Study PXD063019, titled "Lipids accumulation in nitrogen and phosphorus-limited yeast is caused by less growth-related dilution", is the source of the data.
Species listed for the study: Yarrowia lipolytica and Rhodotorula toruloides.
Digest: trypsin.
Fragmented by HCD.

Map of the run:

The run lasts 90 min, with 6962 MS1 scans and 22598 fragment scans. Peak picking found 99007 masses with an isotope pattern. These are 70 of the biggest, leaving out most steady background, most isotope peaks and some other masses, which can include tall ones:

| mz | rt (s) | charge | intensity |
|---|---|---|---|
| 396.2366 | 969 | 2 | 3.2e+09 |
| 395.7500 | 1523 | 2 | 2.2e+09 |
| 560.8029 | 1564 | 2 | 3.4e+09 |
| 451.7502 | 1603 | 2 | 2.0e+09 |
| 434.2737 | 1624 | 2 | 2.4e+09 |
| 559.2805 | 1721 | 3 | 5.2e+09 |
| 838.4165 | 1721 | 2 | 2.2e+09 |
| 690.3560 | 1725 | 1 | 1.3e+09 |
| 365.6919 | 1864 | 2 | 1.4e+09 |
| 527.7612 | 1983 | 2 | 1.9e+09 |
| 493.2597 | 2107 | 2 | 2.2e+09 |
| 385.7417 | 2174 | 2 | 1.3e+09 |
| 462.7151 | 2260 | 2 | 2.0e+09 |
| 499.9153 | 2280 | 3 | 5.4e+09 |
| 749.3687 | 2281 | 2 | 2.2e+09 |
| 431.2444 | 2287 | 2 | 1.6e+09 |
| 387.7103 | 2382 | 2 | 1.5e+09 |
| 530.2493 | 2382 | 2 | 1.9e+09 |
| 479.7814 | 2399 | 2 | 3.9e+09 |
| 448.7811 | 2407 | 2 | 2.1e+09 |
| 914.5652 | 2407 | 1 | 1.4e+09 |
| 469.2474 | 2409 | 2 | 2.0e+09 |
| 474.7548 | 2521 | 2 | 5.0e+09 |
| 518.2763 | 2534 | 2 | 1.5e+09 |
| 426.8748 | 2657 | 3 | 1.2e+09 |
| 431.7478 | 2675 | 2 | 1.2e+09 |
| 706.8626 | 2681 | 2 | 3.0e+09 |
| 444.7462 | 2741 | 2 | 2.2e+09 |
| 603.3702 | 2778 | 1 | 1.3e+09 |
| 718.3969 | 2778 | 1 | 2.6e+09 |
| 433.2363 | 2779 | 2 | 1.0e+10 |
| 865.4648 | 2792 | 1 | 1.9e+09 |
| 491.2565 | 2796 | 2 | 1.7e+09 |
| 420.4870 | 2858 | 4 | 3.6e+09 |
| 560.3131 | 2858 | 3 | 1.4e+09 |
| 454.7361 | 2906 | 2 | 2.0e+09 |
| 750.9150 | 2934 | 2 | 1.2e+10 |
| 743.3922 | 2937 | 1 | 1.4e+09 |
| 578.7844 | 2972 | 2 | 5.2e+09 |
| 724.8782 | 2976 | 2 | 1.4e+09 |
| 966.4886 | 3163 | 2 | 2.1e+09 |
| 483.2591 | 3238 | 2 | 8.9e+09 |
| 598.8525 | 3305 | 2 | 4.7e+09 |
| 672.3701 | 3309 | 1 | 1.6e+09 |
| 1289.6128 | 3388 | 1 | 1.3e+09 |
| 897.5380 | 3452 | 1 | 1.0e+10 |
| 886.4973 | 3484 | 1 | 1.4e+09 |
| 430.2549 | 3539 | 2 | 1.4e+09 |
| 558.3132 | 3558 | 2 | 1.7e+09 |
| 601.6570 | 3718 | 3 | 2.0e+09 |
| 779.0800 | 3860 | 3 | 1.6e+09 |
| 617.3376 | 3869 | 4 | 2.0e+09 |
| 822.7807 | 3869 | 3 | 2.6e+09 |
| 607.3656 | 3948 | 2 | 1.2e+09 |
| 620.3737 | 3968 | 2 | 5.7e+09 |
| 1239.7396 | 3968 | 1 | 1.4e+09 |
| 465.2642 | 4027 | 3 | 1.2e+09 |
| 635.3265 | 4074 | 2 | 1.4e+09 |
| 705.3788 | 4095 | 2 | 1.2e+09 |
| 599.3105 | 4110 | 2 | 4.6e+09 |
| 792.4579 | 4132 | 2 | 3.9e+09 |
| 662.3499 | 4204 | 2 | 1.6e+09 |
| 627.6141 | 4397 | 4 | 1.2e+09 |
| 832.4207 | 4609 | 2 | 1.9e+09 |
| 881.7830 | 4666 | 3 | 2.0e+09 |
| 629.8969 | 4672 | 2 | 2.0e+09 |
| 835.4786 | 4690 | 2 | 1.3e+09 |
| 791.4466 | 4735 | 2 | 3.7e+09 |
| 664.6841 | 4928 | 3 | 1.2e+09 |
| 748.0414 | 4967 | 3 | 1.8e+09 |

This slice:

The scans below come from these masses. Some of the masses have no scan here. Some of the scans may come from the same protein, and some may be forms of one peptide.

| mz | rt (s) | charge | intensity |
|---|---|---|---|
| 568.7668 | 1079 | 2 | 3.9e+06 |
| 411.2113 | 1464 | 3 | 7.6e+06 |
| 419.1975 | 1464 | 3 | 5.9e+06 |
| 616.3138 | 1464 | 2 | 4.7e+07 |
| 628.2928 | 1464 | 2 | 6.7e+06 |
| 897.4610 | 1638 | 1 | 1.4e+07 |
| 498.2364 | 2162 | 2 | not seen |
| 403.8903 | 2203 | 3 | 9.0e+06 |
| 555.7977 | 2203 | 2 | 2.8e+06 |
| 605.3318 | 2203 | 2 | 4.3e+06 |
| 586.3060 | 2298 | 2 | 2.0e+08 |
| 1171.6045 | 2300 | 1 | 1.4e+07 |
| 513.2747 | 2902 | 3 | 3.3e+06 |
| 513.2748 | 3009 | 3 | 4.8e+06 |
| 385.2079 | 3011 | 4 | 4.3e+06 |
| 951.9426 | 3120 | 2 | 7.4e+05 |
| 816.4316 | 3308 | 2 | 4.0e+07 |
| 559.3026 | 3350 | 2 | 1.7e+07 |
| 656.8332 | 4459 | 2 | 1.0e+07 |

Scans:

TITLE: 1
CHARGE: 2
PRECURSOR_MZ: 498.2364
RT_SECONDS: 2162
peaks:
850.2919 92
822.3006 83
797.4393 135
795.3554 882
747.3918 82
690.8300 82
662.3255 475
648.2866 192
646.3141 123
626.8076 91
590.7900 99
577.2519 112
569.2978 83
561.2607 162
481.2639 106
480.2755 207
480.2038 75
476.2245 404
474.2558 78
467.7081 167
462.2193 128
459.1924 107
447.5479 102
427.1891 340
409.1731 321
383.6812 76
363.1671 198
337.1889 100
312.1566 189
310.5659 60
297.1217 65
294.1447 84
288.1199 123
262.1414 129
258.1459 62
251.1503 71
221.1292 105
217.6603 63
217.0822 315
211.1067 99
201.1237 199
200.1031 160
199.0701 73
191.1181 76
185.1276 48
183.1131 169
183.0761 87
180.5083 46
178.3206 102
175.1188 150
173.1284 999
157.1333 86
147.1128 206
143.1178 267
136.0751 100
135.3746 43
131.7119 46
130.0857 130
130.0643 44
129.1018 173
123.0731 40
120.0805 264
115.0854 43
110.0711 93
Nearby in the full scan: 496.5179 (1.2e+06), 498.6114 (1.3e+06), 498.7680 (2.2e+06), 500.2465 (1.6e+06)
Peptide call: SIFADAEDK (95%)
Source protein: BY PROTMAP: gi|472581643|gb|EMS19371.1| zinc finger, PHD-type protein [Rhodosporidium toruloides NP11] (FGENESH: predicted gene_9.509, A0A0K3CKU7)
Explained peaks: 173.1284 (a2); 795.3554 (y7); 120.0805 (imm F); 147.1128 (y1); 201.1237 (b2); 648.2866 (y6); 129.1018 (y1-H2O); 183.1131 (b2-H2O); 130.0857 (y1-NH3); 262.1414 (y2); 462.2193 (y4); 577.2519 (y5)

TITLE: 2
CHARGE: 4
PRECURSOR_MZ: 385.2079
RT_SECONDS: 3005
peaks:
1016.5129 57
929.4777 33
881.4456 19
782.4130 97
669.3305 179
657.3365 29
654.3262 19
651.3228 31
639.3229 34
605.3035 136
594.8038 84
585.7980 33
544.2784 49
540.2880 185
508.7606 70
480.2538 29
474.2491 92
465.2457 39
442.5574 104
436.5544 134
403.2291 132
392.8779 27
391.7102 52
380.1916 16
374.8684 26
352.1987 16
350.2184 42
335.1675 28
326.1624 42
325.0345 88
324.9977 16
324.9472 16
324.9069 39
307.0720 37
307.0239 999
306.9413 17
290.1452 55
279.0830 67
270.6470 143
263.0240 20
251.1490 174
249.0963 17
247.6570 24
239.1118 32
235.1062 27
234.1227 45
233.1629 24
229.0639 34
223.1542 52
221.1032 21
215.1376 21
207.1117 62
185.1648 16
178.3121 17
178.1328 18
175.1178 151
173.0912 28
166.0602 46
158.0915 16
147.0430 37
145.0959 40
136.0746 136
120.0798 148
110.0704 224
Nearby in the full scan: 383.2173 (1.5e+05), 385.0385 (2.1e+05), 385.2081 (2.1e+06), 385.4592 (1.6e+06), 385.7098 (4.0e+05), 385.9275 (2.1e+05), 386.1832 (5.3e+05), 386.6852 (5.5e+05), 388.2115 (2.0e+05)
Peptide call: VLHTASFLEHIDR (99%)
Source protein: L-ornithine N(5)-monooxygenase [NAD(P)H] (FGENESH: predicted gene_15.170, A0A0K3CPW6)
Explained peaks: 110.0704 (imm H); 540.2880 (y4); 669.3305 (y5); 251.1490 (int LH); 175.1178 (y1); 120.0798 (imm F); 270.6470 (y4(2+)); 403.2291 (y3); 442.5574 (y11(3+)); 782.4130 (y6); 594.8038 (y10(2+)); 508.7606 (y8(2+)); 207.1117 (int SF-CO); 1016.5129 (y8); 290.1452 (y2); 223.1542 (int LH-CO); 391.7102 (y6(2+)); 544.2784 (y9(2+)); 350.2184 (b3); 326.1624 (y5-H2O(2+)); 145.0959 (int TA-CO); 465.2457 (y7(2+)); 929.4777 (y7); 585.7980 (y10-H2O(2+)); 239.1118 (int HT); 651.3228 (y5-H2O); 480.2538 (y12(3+)); 173.0912 (int TA); 335.1675 (y5(2+)); 235.1062 (int SF); 221.1032 (int HT-H2O); 654.3262 (y11-H2O(2+)); 185.1648 (a2); 380.1916 (int LEH); 352.1987 (int LHT); 158.0915 (y1-NH3)

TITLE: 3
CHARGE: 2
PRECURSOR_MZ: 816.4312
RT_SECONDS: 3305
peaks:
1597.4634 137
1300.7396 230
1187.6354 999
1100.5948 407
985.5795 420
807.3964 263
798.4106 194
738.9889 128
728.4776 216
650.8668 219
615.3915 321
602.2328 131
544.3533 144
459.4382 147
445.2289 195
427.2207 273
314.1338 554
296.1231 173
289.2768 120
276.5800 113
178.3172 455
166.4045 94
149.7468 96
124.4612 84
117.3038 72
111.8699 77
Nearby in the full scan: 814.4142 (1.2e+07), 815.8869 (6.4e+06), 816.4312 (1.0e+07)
Peptide call: [+42.0106]-STTLSDQEIAAGLRK (99%)
Source protein: BY PROTMAP: gi|472581643|gb|EMS19371.1| zinc finger, PHD-type protein [Rhodosporidium toruloides NP11] (FGENESH: predicted gene_9.509, A0A0K3CKU7)
Explained peaks: 1187.6354 (y11); 314.1338 (b3-H2O); 985.5795 (y9); 1100.5948 (y10); 615.3915 (y6); 427.2207 (b4-H2O); 1300.7396 (y12); 650.8668 (y12(2+)); 728.4776 (y7); 445.2289 (b4); 544.3533 (y5)

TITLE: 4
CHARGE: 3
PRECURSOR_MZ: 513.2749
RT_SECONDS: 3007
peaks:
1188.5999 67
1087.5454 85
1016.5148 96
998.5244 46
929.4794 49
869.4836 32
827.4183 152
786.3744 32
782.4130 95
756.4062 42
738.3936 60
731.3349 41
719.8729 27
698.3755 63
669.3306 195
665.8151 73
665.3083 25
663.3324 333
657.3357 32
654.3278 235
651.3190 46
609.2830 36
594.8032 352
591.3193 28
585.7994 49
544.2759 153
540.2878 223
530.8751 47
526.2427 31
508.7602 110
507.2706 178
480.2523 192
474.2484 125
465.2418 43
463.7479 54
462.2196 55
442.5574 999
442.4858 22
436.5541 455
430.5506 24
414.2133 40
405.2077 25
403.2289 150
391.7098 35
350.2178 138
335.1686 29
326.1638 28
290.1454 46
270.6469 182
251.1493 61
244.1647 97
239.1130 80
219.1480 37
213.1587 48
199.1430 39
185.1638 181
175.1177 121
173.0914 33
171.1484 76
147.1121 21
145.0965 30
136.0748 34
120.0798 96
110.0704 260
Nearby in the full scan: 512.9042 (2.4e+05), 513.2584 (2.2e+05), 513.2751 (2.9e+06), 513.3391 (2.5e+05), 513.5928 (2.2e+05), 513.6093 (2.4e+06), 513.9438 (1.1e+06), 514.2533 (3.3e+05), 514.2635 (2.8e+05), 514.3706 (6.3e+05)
The same neutral mass as scan 2, in a different charge state and at about the same time. Shared peaks include scan 2's y7, y7(2+), y8, y8(2+), y9(2+), y10(2+), y11(3+) and y12(3+).
Peptide call: VLHTASFLEHIDR (99%)
Source protein: L-ornithine N(5)-monooxygenase [NAD(P)H] (FGENESH: predicted gene_15.170, A0A0K3CPW6)
Explained peaks: 442.5574 (y11(3+)); 594.8032 (y10(2+)); 663.3324 (y11(2+)); 110.0704 (imm H); 654.3278 (y11-H2O(2+)); 540.2878 (y4); 669.3306 (y5); 480.2523 (y12(3+)); 270.6469 (y4(2+)); 185.1638 (a2); 507.2706 (parent-H2O(3+)); 544.2759 (y9(2+)); 403.2289 (y3); 350.2178 (b3); 175.1177 (y1); 508.7602 (y8(2+)); 1016.5148 (y8); 120.0798 (imm F); 782.4130 (y6); 1087.5454 (y9); 239.1130 (int HT); 1188.5999 (y10); 251.1493 (int LH); 738.3936 (b7-H2O); 929.4794 (y7); 585.7994 (y10-H2O(2+)); 213.1587 (b2); 651.3190 (y5-H2O); 998.5244 (b9); 290.1454 (y2); 465.2418 (y7(2+)); 756.4062 (b7); 391.7098 (y6(2+)); 173.0914 (int TA); 869.4836 (b8); 145.0965 (int TA-CO); 335.1686 (y5(2+)); 591.3193 (b6-H2O); 326.1638 (y5-H2O(2+)); 719.8729 (y12(2+))

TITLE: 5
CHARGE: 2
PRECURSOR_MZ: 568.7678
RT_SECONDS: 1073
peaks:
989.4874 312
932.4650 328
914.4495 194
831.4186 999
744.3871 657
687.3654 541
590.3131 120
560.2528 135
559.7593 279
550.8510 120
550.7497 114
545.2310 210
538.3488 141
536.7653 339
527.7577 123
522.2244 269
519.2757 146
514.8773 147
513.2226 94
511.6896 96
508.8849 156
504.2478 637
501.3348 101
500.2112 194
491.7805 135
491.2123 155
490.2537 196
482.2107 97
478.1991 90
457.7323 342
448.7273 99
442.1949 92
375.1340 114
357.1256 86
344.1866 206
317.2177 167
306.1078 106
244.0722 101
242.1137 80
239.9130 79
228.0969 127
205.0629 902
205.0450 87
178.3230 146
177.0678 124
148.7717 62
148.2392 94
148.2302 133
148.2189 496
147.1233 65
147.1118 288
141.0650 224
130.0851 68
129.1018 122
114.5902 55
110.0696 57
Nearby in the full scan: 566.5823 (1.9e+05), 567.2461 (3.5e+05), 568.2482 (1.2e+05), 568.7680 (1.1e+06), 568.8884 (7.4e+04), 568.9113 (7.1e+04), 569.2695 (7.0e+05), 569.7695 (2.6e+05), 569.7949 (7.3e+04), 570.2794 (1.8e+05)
Peptide call: M[+15.9949]GTSGPASDAVK (99%)
Source protein: BY PROTMAP: gi|472581643|gb|EMS19371.1| zinc finger, PHD-type protein [Rhodosporidium toruloides NP11] (FGENESH: predicted gene_9.509, A0A0K3CKU7)
Explained peaks: 831.4186 (y9); 205.0629 (b2); 744.3871 (y8); 687.3654 (y7); 457.7323 (y10-H2O(2+)); 536.7653 (parent-CH4SO(2+)); 932.4650 (y10); 989.4874 (y11); 147.1118 (y1); 559.7593 (parent-H2O(2+)); 141.0650 (b2-CH4SO); 344.1866 (y7(2+)); 914.4495 (y10-H2O); 317.2177 (y3); 519.2757 (y5); 560.2528 (parent-NH3(2+)); 177.0678 (a2); 129.1018 (y1-H2O); 590.3131 (y6); 375.1340 (b4-H2O); 306.1078 (b3); 442.1949 (int PASDA); 242.1137 (b3-CH4SO); 130.0851 (y1-NH3)

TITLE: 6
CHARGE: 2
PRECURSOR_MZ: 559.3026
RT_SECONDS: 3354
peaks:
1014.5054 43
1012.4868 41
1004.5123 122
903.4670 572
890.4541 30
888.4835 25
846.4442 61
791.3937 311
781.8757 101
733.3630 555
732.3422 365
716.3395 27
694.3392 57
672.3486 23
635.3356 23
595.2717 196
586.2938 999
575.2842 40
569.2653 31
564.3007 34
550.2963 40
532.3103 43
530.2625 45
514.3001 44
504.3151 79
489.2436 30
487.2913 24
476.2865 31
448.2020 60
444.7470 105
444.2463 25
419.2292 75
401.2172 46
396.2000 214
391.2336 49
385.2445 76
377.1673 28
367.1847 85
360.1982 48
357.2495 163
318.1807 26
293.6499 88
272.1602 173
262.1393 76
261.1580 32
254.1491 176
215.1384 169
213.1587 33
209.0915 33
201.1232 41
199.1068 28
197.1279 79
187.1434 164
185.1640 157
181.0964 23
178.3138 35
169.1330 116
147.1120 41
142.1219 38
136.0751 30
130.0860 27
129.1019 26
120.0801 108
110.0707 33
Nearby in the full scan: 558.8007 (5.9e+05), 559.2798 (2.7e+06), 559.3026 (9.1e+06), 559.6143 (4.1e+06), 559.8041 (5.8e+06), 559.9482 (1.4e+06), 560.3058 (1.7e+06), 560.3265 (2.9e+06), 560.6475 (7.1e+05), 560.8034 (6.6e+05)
Peptide call: LTGLFPEANR (99%)
Source protein: Bis(5'-adenosyl)-triphosphatase (FGENESH: predicted gene_1.78, A0A0K3C6E3)
Explained peaks: 586.2938 (y5); 903.4670 (y8); 733.3630 (y6); 254.1491 (b3-H2O); 272.1602 (b3); 215.1384 (b2); 187.1434 (a2); 357.2495 (a4); 1004.5123 (y9); 120.0801 (imm F); 293.6499 (y5(2+)); 367.1847 (y6(2+)); 197.1279 (b2-H2O); 504.3151 (a5); 385.2445 (b4); 419.2292 (int TGLF); 846.4442 (y7); 360.1982 (y3); 514.3001 (b5-H2O); 532.3103 (b5); 550.2963 (parent-H2O(2+)); 261.1580 (int LF); 569.2653 (y5-NH3); 489.2436 (y4); 716.3395 (y6-NH3); 318.1807 (int GLF)

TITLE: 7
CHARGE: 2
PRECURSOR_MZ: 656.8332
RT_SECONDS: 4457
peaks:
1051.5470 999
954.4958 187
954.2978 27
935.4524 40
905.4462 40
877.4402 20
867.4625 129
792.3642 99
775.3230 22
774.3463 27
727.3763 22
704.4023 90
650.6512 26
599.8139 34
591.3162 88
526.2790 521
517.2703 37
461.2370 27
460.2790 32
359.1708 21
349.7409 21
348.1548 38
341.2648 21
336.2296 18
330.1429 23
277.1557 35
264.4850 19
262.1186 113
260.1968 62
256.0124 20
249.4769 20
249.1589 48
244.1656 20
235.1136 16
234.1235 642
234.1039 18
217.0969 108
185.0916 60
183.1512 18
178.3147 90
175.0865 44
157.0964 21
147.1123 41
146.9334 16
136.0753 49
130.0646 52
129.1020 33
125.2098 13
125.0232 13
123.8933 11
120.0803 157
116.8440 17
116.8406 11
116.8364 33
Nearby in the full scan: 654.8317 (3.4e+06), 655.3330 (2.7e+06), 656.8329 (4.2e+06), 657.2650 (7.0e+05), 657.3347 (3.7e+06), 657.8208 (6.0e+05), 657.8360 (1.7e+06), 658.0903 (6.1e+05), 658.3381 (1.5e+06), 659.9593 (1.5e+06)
Peptide call: NFPSYIMAEIK (99%)
Source protein: RNA helicase (FGENESH: predicted gene_14.60, A0A0K3CLW6)
Explained peaks: 1051.5470 (y9); 234.1235 (a2); 526.2790 (y9(2+)); 954.4958 (y8); 120.0803 (imm F); 867.4625 (y7); 262.1186 (b2); 704.4023 (y6); 591.3162 (y5); 260.1968 (y2); 185.0916 (int PS); 136.0753 (imm Y); 249.1589 (int YI-CO); 147.1123 (y1); 348.1548 (int PSY); 517.2703 (y9-H2O(2+)); 277.1557 (int YI); 599.8139 (y10(2+)); 129.1020 (y1-H2O); 460.2790 (y4); 461.2370 (int PSYI); 330.1429 (int PSY-H2O); 359.1708 (b3); 157.0964 (int PS-CO)

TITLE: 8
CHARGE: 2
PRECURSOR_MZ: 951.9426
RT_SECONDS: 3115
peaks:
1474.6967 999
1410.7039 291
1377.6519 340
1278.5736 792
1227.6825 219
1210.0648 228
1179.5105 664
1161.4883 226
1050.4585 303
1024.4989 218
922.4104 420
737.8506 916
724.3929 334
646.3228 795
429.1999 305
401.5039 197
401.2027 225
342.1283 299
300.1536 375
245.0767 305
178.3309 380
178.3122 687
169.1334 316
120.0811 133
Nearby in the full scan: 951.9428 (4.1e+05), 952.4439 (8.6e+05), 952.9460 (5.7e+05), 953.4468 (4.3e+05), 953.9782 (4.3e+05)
Peptide call: LADEPVVEQEM[+15.9949]PSWEK (99%)
Source protein: BY PROTMAP: gi|472581643|gb|EMS19371.1| zinc finger, PHD-type protein [Rhodosporidium toruloides NP11] (FGENESH: predicted gene_9.509, A0A0K3CKU7)
Explained peaks: 1474.6967 (y12); 737.8506 (y12(2+)); 646.3228 (y5); 1278.5736 (y10); 1179.5105 (y9); 922.4104 (y7); 300.1536 (b3); 1377.6519 (y11); 724.3929 (b7); 245.0767 (int DE); 429.1999 (b4); 1050.4585 (y8); 342.1283 (int DEP); 1410.7039 (y12-CH4SO); 1161.4883 (y9-H2O); 401.2027 (a4)

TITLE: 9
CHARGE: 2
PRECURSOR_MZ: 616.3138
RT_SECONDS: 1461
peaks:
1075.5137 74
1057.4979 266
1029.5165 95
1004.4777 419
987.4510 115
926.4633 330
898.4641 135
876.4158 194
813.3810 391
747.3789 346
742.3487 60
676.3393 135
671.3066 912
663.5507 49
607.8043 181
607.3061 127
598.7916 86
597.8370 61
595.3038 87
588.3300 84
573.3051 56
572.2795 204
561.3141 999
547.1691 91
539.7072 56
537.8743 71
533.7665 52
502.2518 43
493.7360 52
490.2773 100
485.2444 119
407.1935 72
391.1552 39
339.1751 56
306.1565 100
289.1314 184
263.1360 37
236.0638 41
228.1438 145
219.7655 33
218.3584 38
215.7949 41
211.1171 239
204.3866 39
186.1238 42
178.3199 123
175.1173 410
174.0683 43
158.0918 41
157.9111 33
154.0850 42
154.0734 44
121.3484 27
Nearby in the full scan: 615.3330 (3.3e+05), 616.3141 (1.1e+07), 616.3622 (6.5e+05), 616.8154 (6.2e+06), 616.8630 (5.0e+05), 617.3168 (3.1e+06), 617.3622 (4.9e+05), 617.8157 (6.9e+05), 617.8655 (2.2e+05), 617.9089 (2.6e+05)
Peptide call: ARQEADAAIMR (99%)
Source protein: Small EDRK-rich factor-like N-terminal domain-containing protein (AAT19DRAFT_14528, A0A2T0A836)
Explained peaks: 561.3141 (y5); 671.3066 (b6); 1004.4777 (y9); 175.1173 (y1); 813.3810 (b8); 747.3789 (y7); 926.4633 (b9); 1057.4979 (b10); 211.1171 (b2-NH3); 572.2795 (y10-NH3(2+)); 876.4158 (y8); 289.1314 (y2-NH3); 607.8043 (parent-H2O(2+) isotope); 228.1438 (b2); 676.3393 (y6); 898.4641 (a9); 607.3061 (parent-H2O(2+)); 485.2444 (b4); 987.4510 (y9-NH3); 490.2773 (y4); 306.1565 (y2); 407.1935 (b8(2+)); 742.3487 (b7); 339.1751 (b3-NH3); 493.7360 (y9-H2O(2+)); 158.0918 (y1-NH3)

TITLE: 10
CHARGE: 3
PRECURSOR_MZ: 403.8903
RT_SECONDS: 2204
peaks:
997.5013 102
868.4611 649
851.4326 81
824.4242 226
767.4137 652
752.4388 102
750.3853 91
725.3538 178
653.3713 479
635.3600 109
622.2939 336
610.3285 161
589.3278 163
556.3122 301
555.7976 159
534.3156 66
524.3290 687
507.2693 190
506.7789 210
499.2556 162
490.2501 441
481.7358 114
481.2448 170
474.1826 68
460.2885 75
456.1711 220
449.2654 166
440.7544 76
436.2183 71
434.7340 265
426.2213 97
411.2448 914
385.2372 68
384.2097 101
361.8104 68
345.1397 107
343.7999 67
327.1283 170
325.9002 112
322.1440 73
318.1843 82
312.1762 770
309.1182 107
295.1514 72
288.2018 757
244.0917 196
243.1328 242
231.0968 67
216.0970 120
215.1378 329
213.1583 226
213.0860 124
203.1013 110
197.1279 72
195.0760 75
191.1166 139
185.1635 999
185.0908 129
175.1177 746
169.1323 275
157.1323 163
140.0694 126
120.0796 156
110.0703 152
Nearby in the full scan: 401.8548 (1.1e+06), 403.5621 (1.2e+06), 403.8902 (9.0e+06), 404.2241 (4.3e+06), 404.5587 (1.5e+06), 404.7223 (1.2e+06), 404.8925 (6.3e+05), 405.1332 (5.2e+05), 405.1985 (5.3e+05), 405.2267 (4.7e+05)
Peptide call: VLETNELVHR (99%)
Source protein: L-ornithine N(5)-monooxygenase [NAD(P)H] (FGENESH: predicted gene_15.170, A0A0K3CPW6)
Explained peaks: 185.1635 (a2); 411.2448 (y3); 312.1762 (y2); 175.1177 (y1); 524.3290 (y4); 767.4137 (y6); 868.4611 (y7); 653.3713 (y5); 490.2501 (y8-H2O(2+)); 215.1378 (int LE-CO); 434.7340 (y7(2+)); 243.1328 (int LE); 213.1583 (b2); 244.0917 (int NE); 327.1283 (int ETN-H2O); 499.2556 (y8(2+)); 555.7976 (y9(2+)); 110.0703 (imm H); 213.0860 (int ET-H2O); 216.0970 (int TN); 203.1013 (int ET-CO); 635.3600 (y5-H2O); 345.1397 (int ETN); 997.5013 (y8); 384.2097 (y6(2+)); 426.2213 (y7-NH3(2+)); 750.3853 (y6-NH3); 318.1843 (y5-H2O(2+)); 851.4326 (y7-NH3); 295.1514 (y2-NH3); 474.1826 (int ETNE); 231.0968 (int ET)

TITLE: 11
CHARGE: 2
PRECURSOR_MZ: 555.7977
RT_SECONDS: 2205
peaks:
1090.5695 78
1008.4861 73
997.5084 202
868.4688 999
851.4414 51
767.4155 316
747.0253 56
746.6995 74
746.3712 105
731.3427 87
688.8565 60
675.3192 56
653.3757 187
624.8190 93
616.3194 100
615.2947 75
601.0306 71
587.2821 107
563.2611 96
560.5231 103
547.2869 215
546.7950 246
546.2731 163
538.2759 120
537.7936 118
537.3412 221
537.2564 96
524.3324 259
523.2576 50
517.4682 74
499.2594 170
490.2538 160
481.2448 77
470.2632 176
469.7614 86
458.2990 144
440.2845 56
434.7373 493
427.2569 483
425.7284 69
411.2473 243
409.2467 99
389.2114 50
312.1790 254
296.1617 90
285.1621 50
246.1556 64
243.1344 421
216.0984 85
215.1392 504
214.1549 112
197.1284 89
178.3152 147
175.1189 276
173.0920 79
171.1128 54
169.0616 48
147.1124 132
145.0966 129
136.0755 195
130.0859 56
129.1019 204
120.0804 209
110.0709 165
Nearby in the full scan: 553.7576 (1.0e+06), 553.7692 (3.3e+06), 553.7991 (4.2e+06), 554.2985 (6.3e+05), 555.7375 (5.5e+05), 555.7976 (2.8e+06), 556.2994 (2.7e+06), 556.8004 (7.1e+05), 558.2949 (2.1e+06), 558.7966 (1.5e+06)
Compared with scan 10, the neutral mass is about 99.07 Da lighter. The two peak together, so the shorter may have broken off the longer in the ion source. Shared peaks include that scan's y3, y4, y5, y6, y7, y7(2+), y8 and y8(2+).
Peptide call: LETNELVHR (99%)
Source protein: L-ornithine N(5)-monooxygenase [NAD(P)H] (FGENESH: predicted gene_15.170, A0A0K3CPW6)
Explained peaks: 868.4688 (y7); 215.1392 (a2); 434.7373 (y7(2+)); 243.1344 (b2); 767.4155 (y6); 175.1189 (y1); 524.3324 (y4); 312.1790 (y2); 546.7950 (parent-H2O(2+)); 411.2473 (y3); 547.2869 (parent-NH3(2+)); 997.5084 (y8); 653.3757 (y5); 499.2594 (y8(2+)); 110.0709 (imm H); 490.2538 (y8-H2O(2+)); 216.0984 (int TN); 425.7284 (y7-H2O(2+)); 851.4414 (y7-NH3)

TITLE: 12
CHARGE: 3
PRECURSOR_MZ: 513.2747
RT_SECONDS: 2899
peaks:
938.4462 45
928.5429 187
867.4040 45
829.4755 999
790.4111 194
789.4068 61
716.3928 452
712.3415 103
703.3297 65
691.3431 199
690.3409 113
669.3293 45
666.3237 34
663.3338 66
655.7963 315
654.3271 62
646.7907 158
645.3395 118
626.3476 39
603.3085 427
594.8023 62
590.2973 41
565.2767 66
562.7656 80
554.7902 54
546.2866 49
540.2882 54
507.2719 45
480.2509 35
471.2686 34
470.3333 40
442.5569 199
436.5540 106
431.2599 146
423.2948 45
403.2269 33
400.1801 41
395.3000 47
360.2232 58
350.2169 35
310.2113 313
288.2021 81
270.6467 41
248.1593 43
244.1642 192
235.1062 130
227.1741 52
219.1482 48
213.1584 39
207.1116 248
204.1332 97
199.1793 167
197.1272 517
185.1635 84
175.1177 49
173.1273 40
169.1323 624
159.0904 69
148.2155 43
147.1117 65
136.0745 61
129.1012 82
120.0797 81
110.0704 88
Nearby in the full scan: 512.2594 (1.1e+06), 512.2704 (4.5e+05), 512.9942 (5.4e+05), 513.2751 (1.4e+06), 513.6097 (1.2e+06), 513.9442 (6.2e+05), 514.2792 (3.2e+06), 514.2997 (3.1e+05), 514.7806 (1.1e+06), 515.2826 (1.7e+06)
Same neutral mass as scan 2, in a different charge state, but 2 min earlier. Shared peaks include scan 2's y1, y3, y4, y4(2+), y5, y10(2+), y11(3+) and y12(3+).
Peptide call: VLHTASFLEHIDR (90%)
Source protein: L-ornithine N(5)-monooxygenase [NAD(P)H] (FGENESH: predicted gene_15.170, A0A0K3CPW6)
Explained peaks: 442.5569 (y11(3+)); 110.0704 (imm H); 185.1635 (a2); 120.0797 (imm F); 663.3338 (y11(2+)); 594.8023 (y10(2+)); 654.3271 (y11-H2O(2+)); 540.2882 (y4); 175.1177 (y1); 669.3293 (y5); 507.2719 (parent-H2O(3+)); 270.6467 (y4(2+)); 213.1584 (b2); 480.2509 (y12(3+)); 350.2169 (b3); 403.2269 (y3)

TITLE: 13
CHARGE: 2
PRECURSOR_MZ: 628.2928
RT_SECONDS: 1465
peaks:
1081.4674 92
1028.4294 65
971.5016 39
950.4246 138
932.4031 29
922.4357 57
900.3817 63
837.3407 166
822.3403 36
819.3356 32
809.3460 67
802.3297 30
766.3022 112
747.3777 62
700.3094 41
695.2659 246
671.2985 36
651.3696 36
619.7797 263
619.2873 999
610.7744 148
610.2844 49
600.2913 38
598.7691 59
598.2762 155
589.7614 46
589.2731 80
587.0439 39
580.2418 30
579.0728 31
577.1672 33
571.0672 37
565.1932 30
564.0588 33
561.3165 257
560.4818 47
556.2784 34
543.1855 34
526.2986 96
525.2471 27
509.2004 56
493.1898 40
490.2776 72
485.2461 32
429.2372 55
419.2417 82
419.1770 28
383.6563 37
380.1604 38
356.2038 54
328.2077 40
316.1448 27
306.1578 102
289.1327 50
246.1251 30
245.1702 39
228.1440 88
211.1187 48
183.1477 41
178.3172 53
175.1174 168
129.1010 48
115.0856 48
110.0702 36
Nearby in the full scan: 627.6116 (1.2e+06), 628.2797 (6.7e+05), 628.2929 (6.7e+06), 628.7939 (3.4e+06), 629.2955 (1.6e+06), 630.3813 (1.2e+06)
Relative to scan 9, this peptide measures about 23.96 Da heavier. Shared peaks include scan 9's b2, y1, y2, y4, y5 and y7. Shifted by that mass, divided by the ion's charge: that scan's b4 to 509.2004, b6 to 695.2659, b7 to 766.3022, b8 to 837.3407, b8(2+) to 419.1770.
Peptide call: ARQEADAAIMR and an aluminium ion in place of three protons (+23.958 Da), position not fixed by the fragments (90%)
Source protein: Small EDRK-rich factor-like N-terminal domain-containing protein (AAT19DRAFT_14528, A0A2T0A836)
Explained peaks: 619.2873 (parent-H2O(2+)); 619.7797 (parent-NH3(2+)); 561.3165 (y5); 695.2659 (b6); 175.1174 (y1); 837.3407 (b8); 950.4246 (b9); 766.3022 (b7); 306.1578 (y2); 1081.4674 (b10); 228.1440 (b2); 419.2417 (y3); 490.2776 (y4); 809.3460 (a8); 1028.4294 (y9); 900.3817 (y8); 747.3777 (y7); 509.2004 (b4); 356.2038 (b3); 289.1327 (y2-NH3); 211.1187 (b2-NH3); 328.2077 (a3); 383.6563 (b7(2+)); 819.3356 (b8-H2O); 580.2418 (b5); 932.4031 (b9-H2O); 419.1770 (b8(2+))

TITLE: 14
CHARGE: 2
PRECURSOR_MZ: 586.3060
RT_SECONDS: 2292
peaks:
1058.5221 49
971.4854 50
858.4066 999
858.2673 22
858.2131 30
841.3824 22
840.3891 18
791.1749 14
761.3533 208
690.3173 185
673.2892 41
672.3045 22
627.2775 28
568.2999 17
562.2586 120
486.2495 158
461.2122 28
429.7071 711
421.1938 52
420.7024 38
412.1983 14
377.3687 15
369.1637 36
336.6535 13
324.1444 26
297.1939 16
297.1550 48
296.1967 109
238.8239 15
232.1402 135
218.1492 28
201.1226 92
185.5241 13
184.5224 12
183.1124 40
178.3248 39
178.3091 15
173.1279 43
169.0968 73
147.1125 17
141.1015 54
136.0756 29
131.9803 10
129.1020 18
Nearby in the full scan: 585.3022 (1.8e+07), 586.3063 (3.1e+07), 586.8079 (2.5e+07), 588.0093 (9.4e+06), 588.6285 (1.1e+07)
Peptide call: LSLPAQTNDGR (99%)
Source protein: L-ornithine N(5)-monooxygenase [NAD(P)H] (FGENESH: predicted gene_15.170, A0A0K3CPW6)
Explained peaks: 858.4066 (y8); 429.7071 (y8(2+)); 761.3533 (y7); 690.3173 (y6); 486.2495 (y9(2+)); 232.1402 (y2); 562.2586 (y5); 296.1967 (b3-H2O); 201.1226 (b2); 169.0968 (int PA); 141.1015 (int PA-CO); 421.1938 (y8-NH3(2+)); 971.4854 (y9); 1058.5221 (y10); 297.1550 (int PAQ); 173.1279 (a2); 673.2892 (y6-NH3); 183.1124 (b2-H2O); 420.7024 (y8-H2O(2+)); 461.2122 (y4); 627.2775 (int PAQTND); 672.3045 (y6-H2O); 841.3824 (y8-NH3); 840.3891 (y8-H2O); 336.6535 (y6-H2O(2+))

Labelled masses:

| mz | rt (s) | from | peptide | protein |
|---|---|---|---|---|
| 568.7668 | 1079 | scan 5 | M[+15.9949]GTSGPASDAVK | BY PROTMAP: gi|472581643|gb|EMS19371.1| zinc finger, PHD-type protein [Rhodosporidium toruloides NP11] (A0A0K3CKU7) |
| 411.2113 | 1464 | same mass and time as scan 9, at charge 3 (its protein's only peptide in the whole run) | ARQEADAAIMR | Small EDRK-rich factor-like N-terminal domain-containing protein (A0A2T0A836) (rests on one peptide) |
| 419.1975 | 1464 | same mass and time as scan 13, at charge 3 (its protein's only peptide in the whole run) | ARQEADAAIMR plus an aluminium ion in place of three protons (+23.958 Da), site not determined | Small EDRK-rich factor-like N-terminal domain-containing protein (A0A2T0A836) (rests on one peptide) |
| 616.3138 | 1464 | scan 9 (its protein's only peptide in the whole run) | ARQEADAAIMR | Small EDRK-rich factor-like N-terminal domain-containing protein (A0A2T0A836) (rests on one peptide) |
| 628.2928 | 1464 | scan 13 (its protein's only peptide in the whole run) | ARQEADAAIMR + an aluminium ion in place of three protons (+23.958 Da) (site open) | Small EDRK-rich factor-like N-terminal domain-containing protein (A0A2T0A836) (rests on one peptide) |
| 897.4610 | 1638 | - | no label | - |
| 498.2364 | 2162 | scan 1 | SIFADAEDK | BY PROTMAP: gi|472581643|gb|EMS19371.1| zinc finger, PHD-type protein [Rhodosporidium toruloides NP11] (A0A0K3CKU7) |
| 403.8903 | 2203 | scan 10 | VLETNELVHR | L-ornithine N(5)-monooxygenase [NAD(P)H] (A0A0K3CPW6) |
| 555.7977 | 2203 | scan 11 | LETNELVHR | L-ornithine N(5)-monooxygenase [NAD(P)H] (A0A0K3CPW6) |
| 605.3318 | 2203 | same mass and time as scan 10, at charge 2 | VLETNELVHR | L-ornithine N(5)-monooxygenase [NAD(P)H] (A0A0K3CPW6) |
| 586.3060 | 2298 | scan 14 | LSLPAQTNDGR | L-ornithine N(5)-monooxygenase [NAD(P)H] (A0A0K3CPW6) |
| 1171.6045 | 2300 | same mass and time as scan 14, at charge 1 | LSLPAQTNDGR | L-ornithine N(5)-monooxygenase [NAD(P)H] (A0A0K3CPW6) |
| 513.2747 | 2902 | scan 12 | VLHTASFLEHIDR | L-ornithine N(5)-monooxygenase [NAD(P)H] (A0A0K3CPW6) |
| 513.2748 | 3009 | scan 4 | VLHTASFLEHIDR | L-ornithine N(5)-monooxygenase [NAD(P)H] (A0A0K3CPW6) |
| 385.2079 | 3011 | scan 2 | VLHTASFLEHIDR | L-ornithine N(5)-monooxygenase [NAD(P)H] (A0A0K3CPW6) |
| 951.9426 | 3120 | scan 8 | LADEPVVEQEM[+15.9949]PSWEK | BY PROTMAP: gi|472581643|gb|EMS19371.1| zinc finger, PHD-type protein [Rhodosporidium toruloides NP11] (A0A0K3CKU7) |
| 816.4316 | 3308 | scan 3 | [+42.0106]-STTLSDQEIAAGLRK | BY PROTMAP: gi|472581643|gb|EMS19371.1| zinc finger, PHD-type protein [Rhodosporidium toruloides NP11] (A0A0K3CKU7) |
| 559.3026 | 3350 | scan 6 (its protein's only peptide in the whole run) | LTGLFPEANR | Bis(5'-adenosyl)-triphosphatase (A0A0K3C6E3) (rests on one peptide) |
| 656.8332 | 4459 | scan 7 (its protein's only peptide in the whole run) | NFPSYIMAEIK | RNA helicase (A0A0K3CLW6) (rests on one peptide) |

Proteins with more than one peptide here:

- Scans 1, 3, 5 and 8: 4 peptides of BY PROTMAP: gi|472581643|gb|EMS19371.1| zinc finger, PHD-type protein [Rhodosporidium toruloides NP11] (FGENESH: predicted gene_9.509, A0A0K3CKU7). These scans cover residues 2-16, 159-167, 436-447 and 467-482 of its 971 residues.
- Scans 2, 4, 10, 11, 12 and 14: 4 peptides of L-ornithine N(5)-monooxygenase [NAD(P)H] (FGENESH: predicted gene_15.170, A0A0K3CPW6). These scans cover residues 203-212, 242-254 and 578-588 of its 635 residues.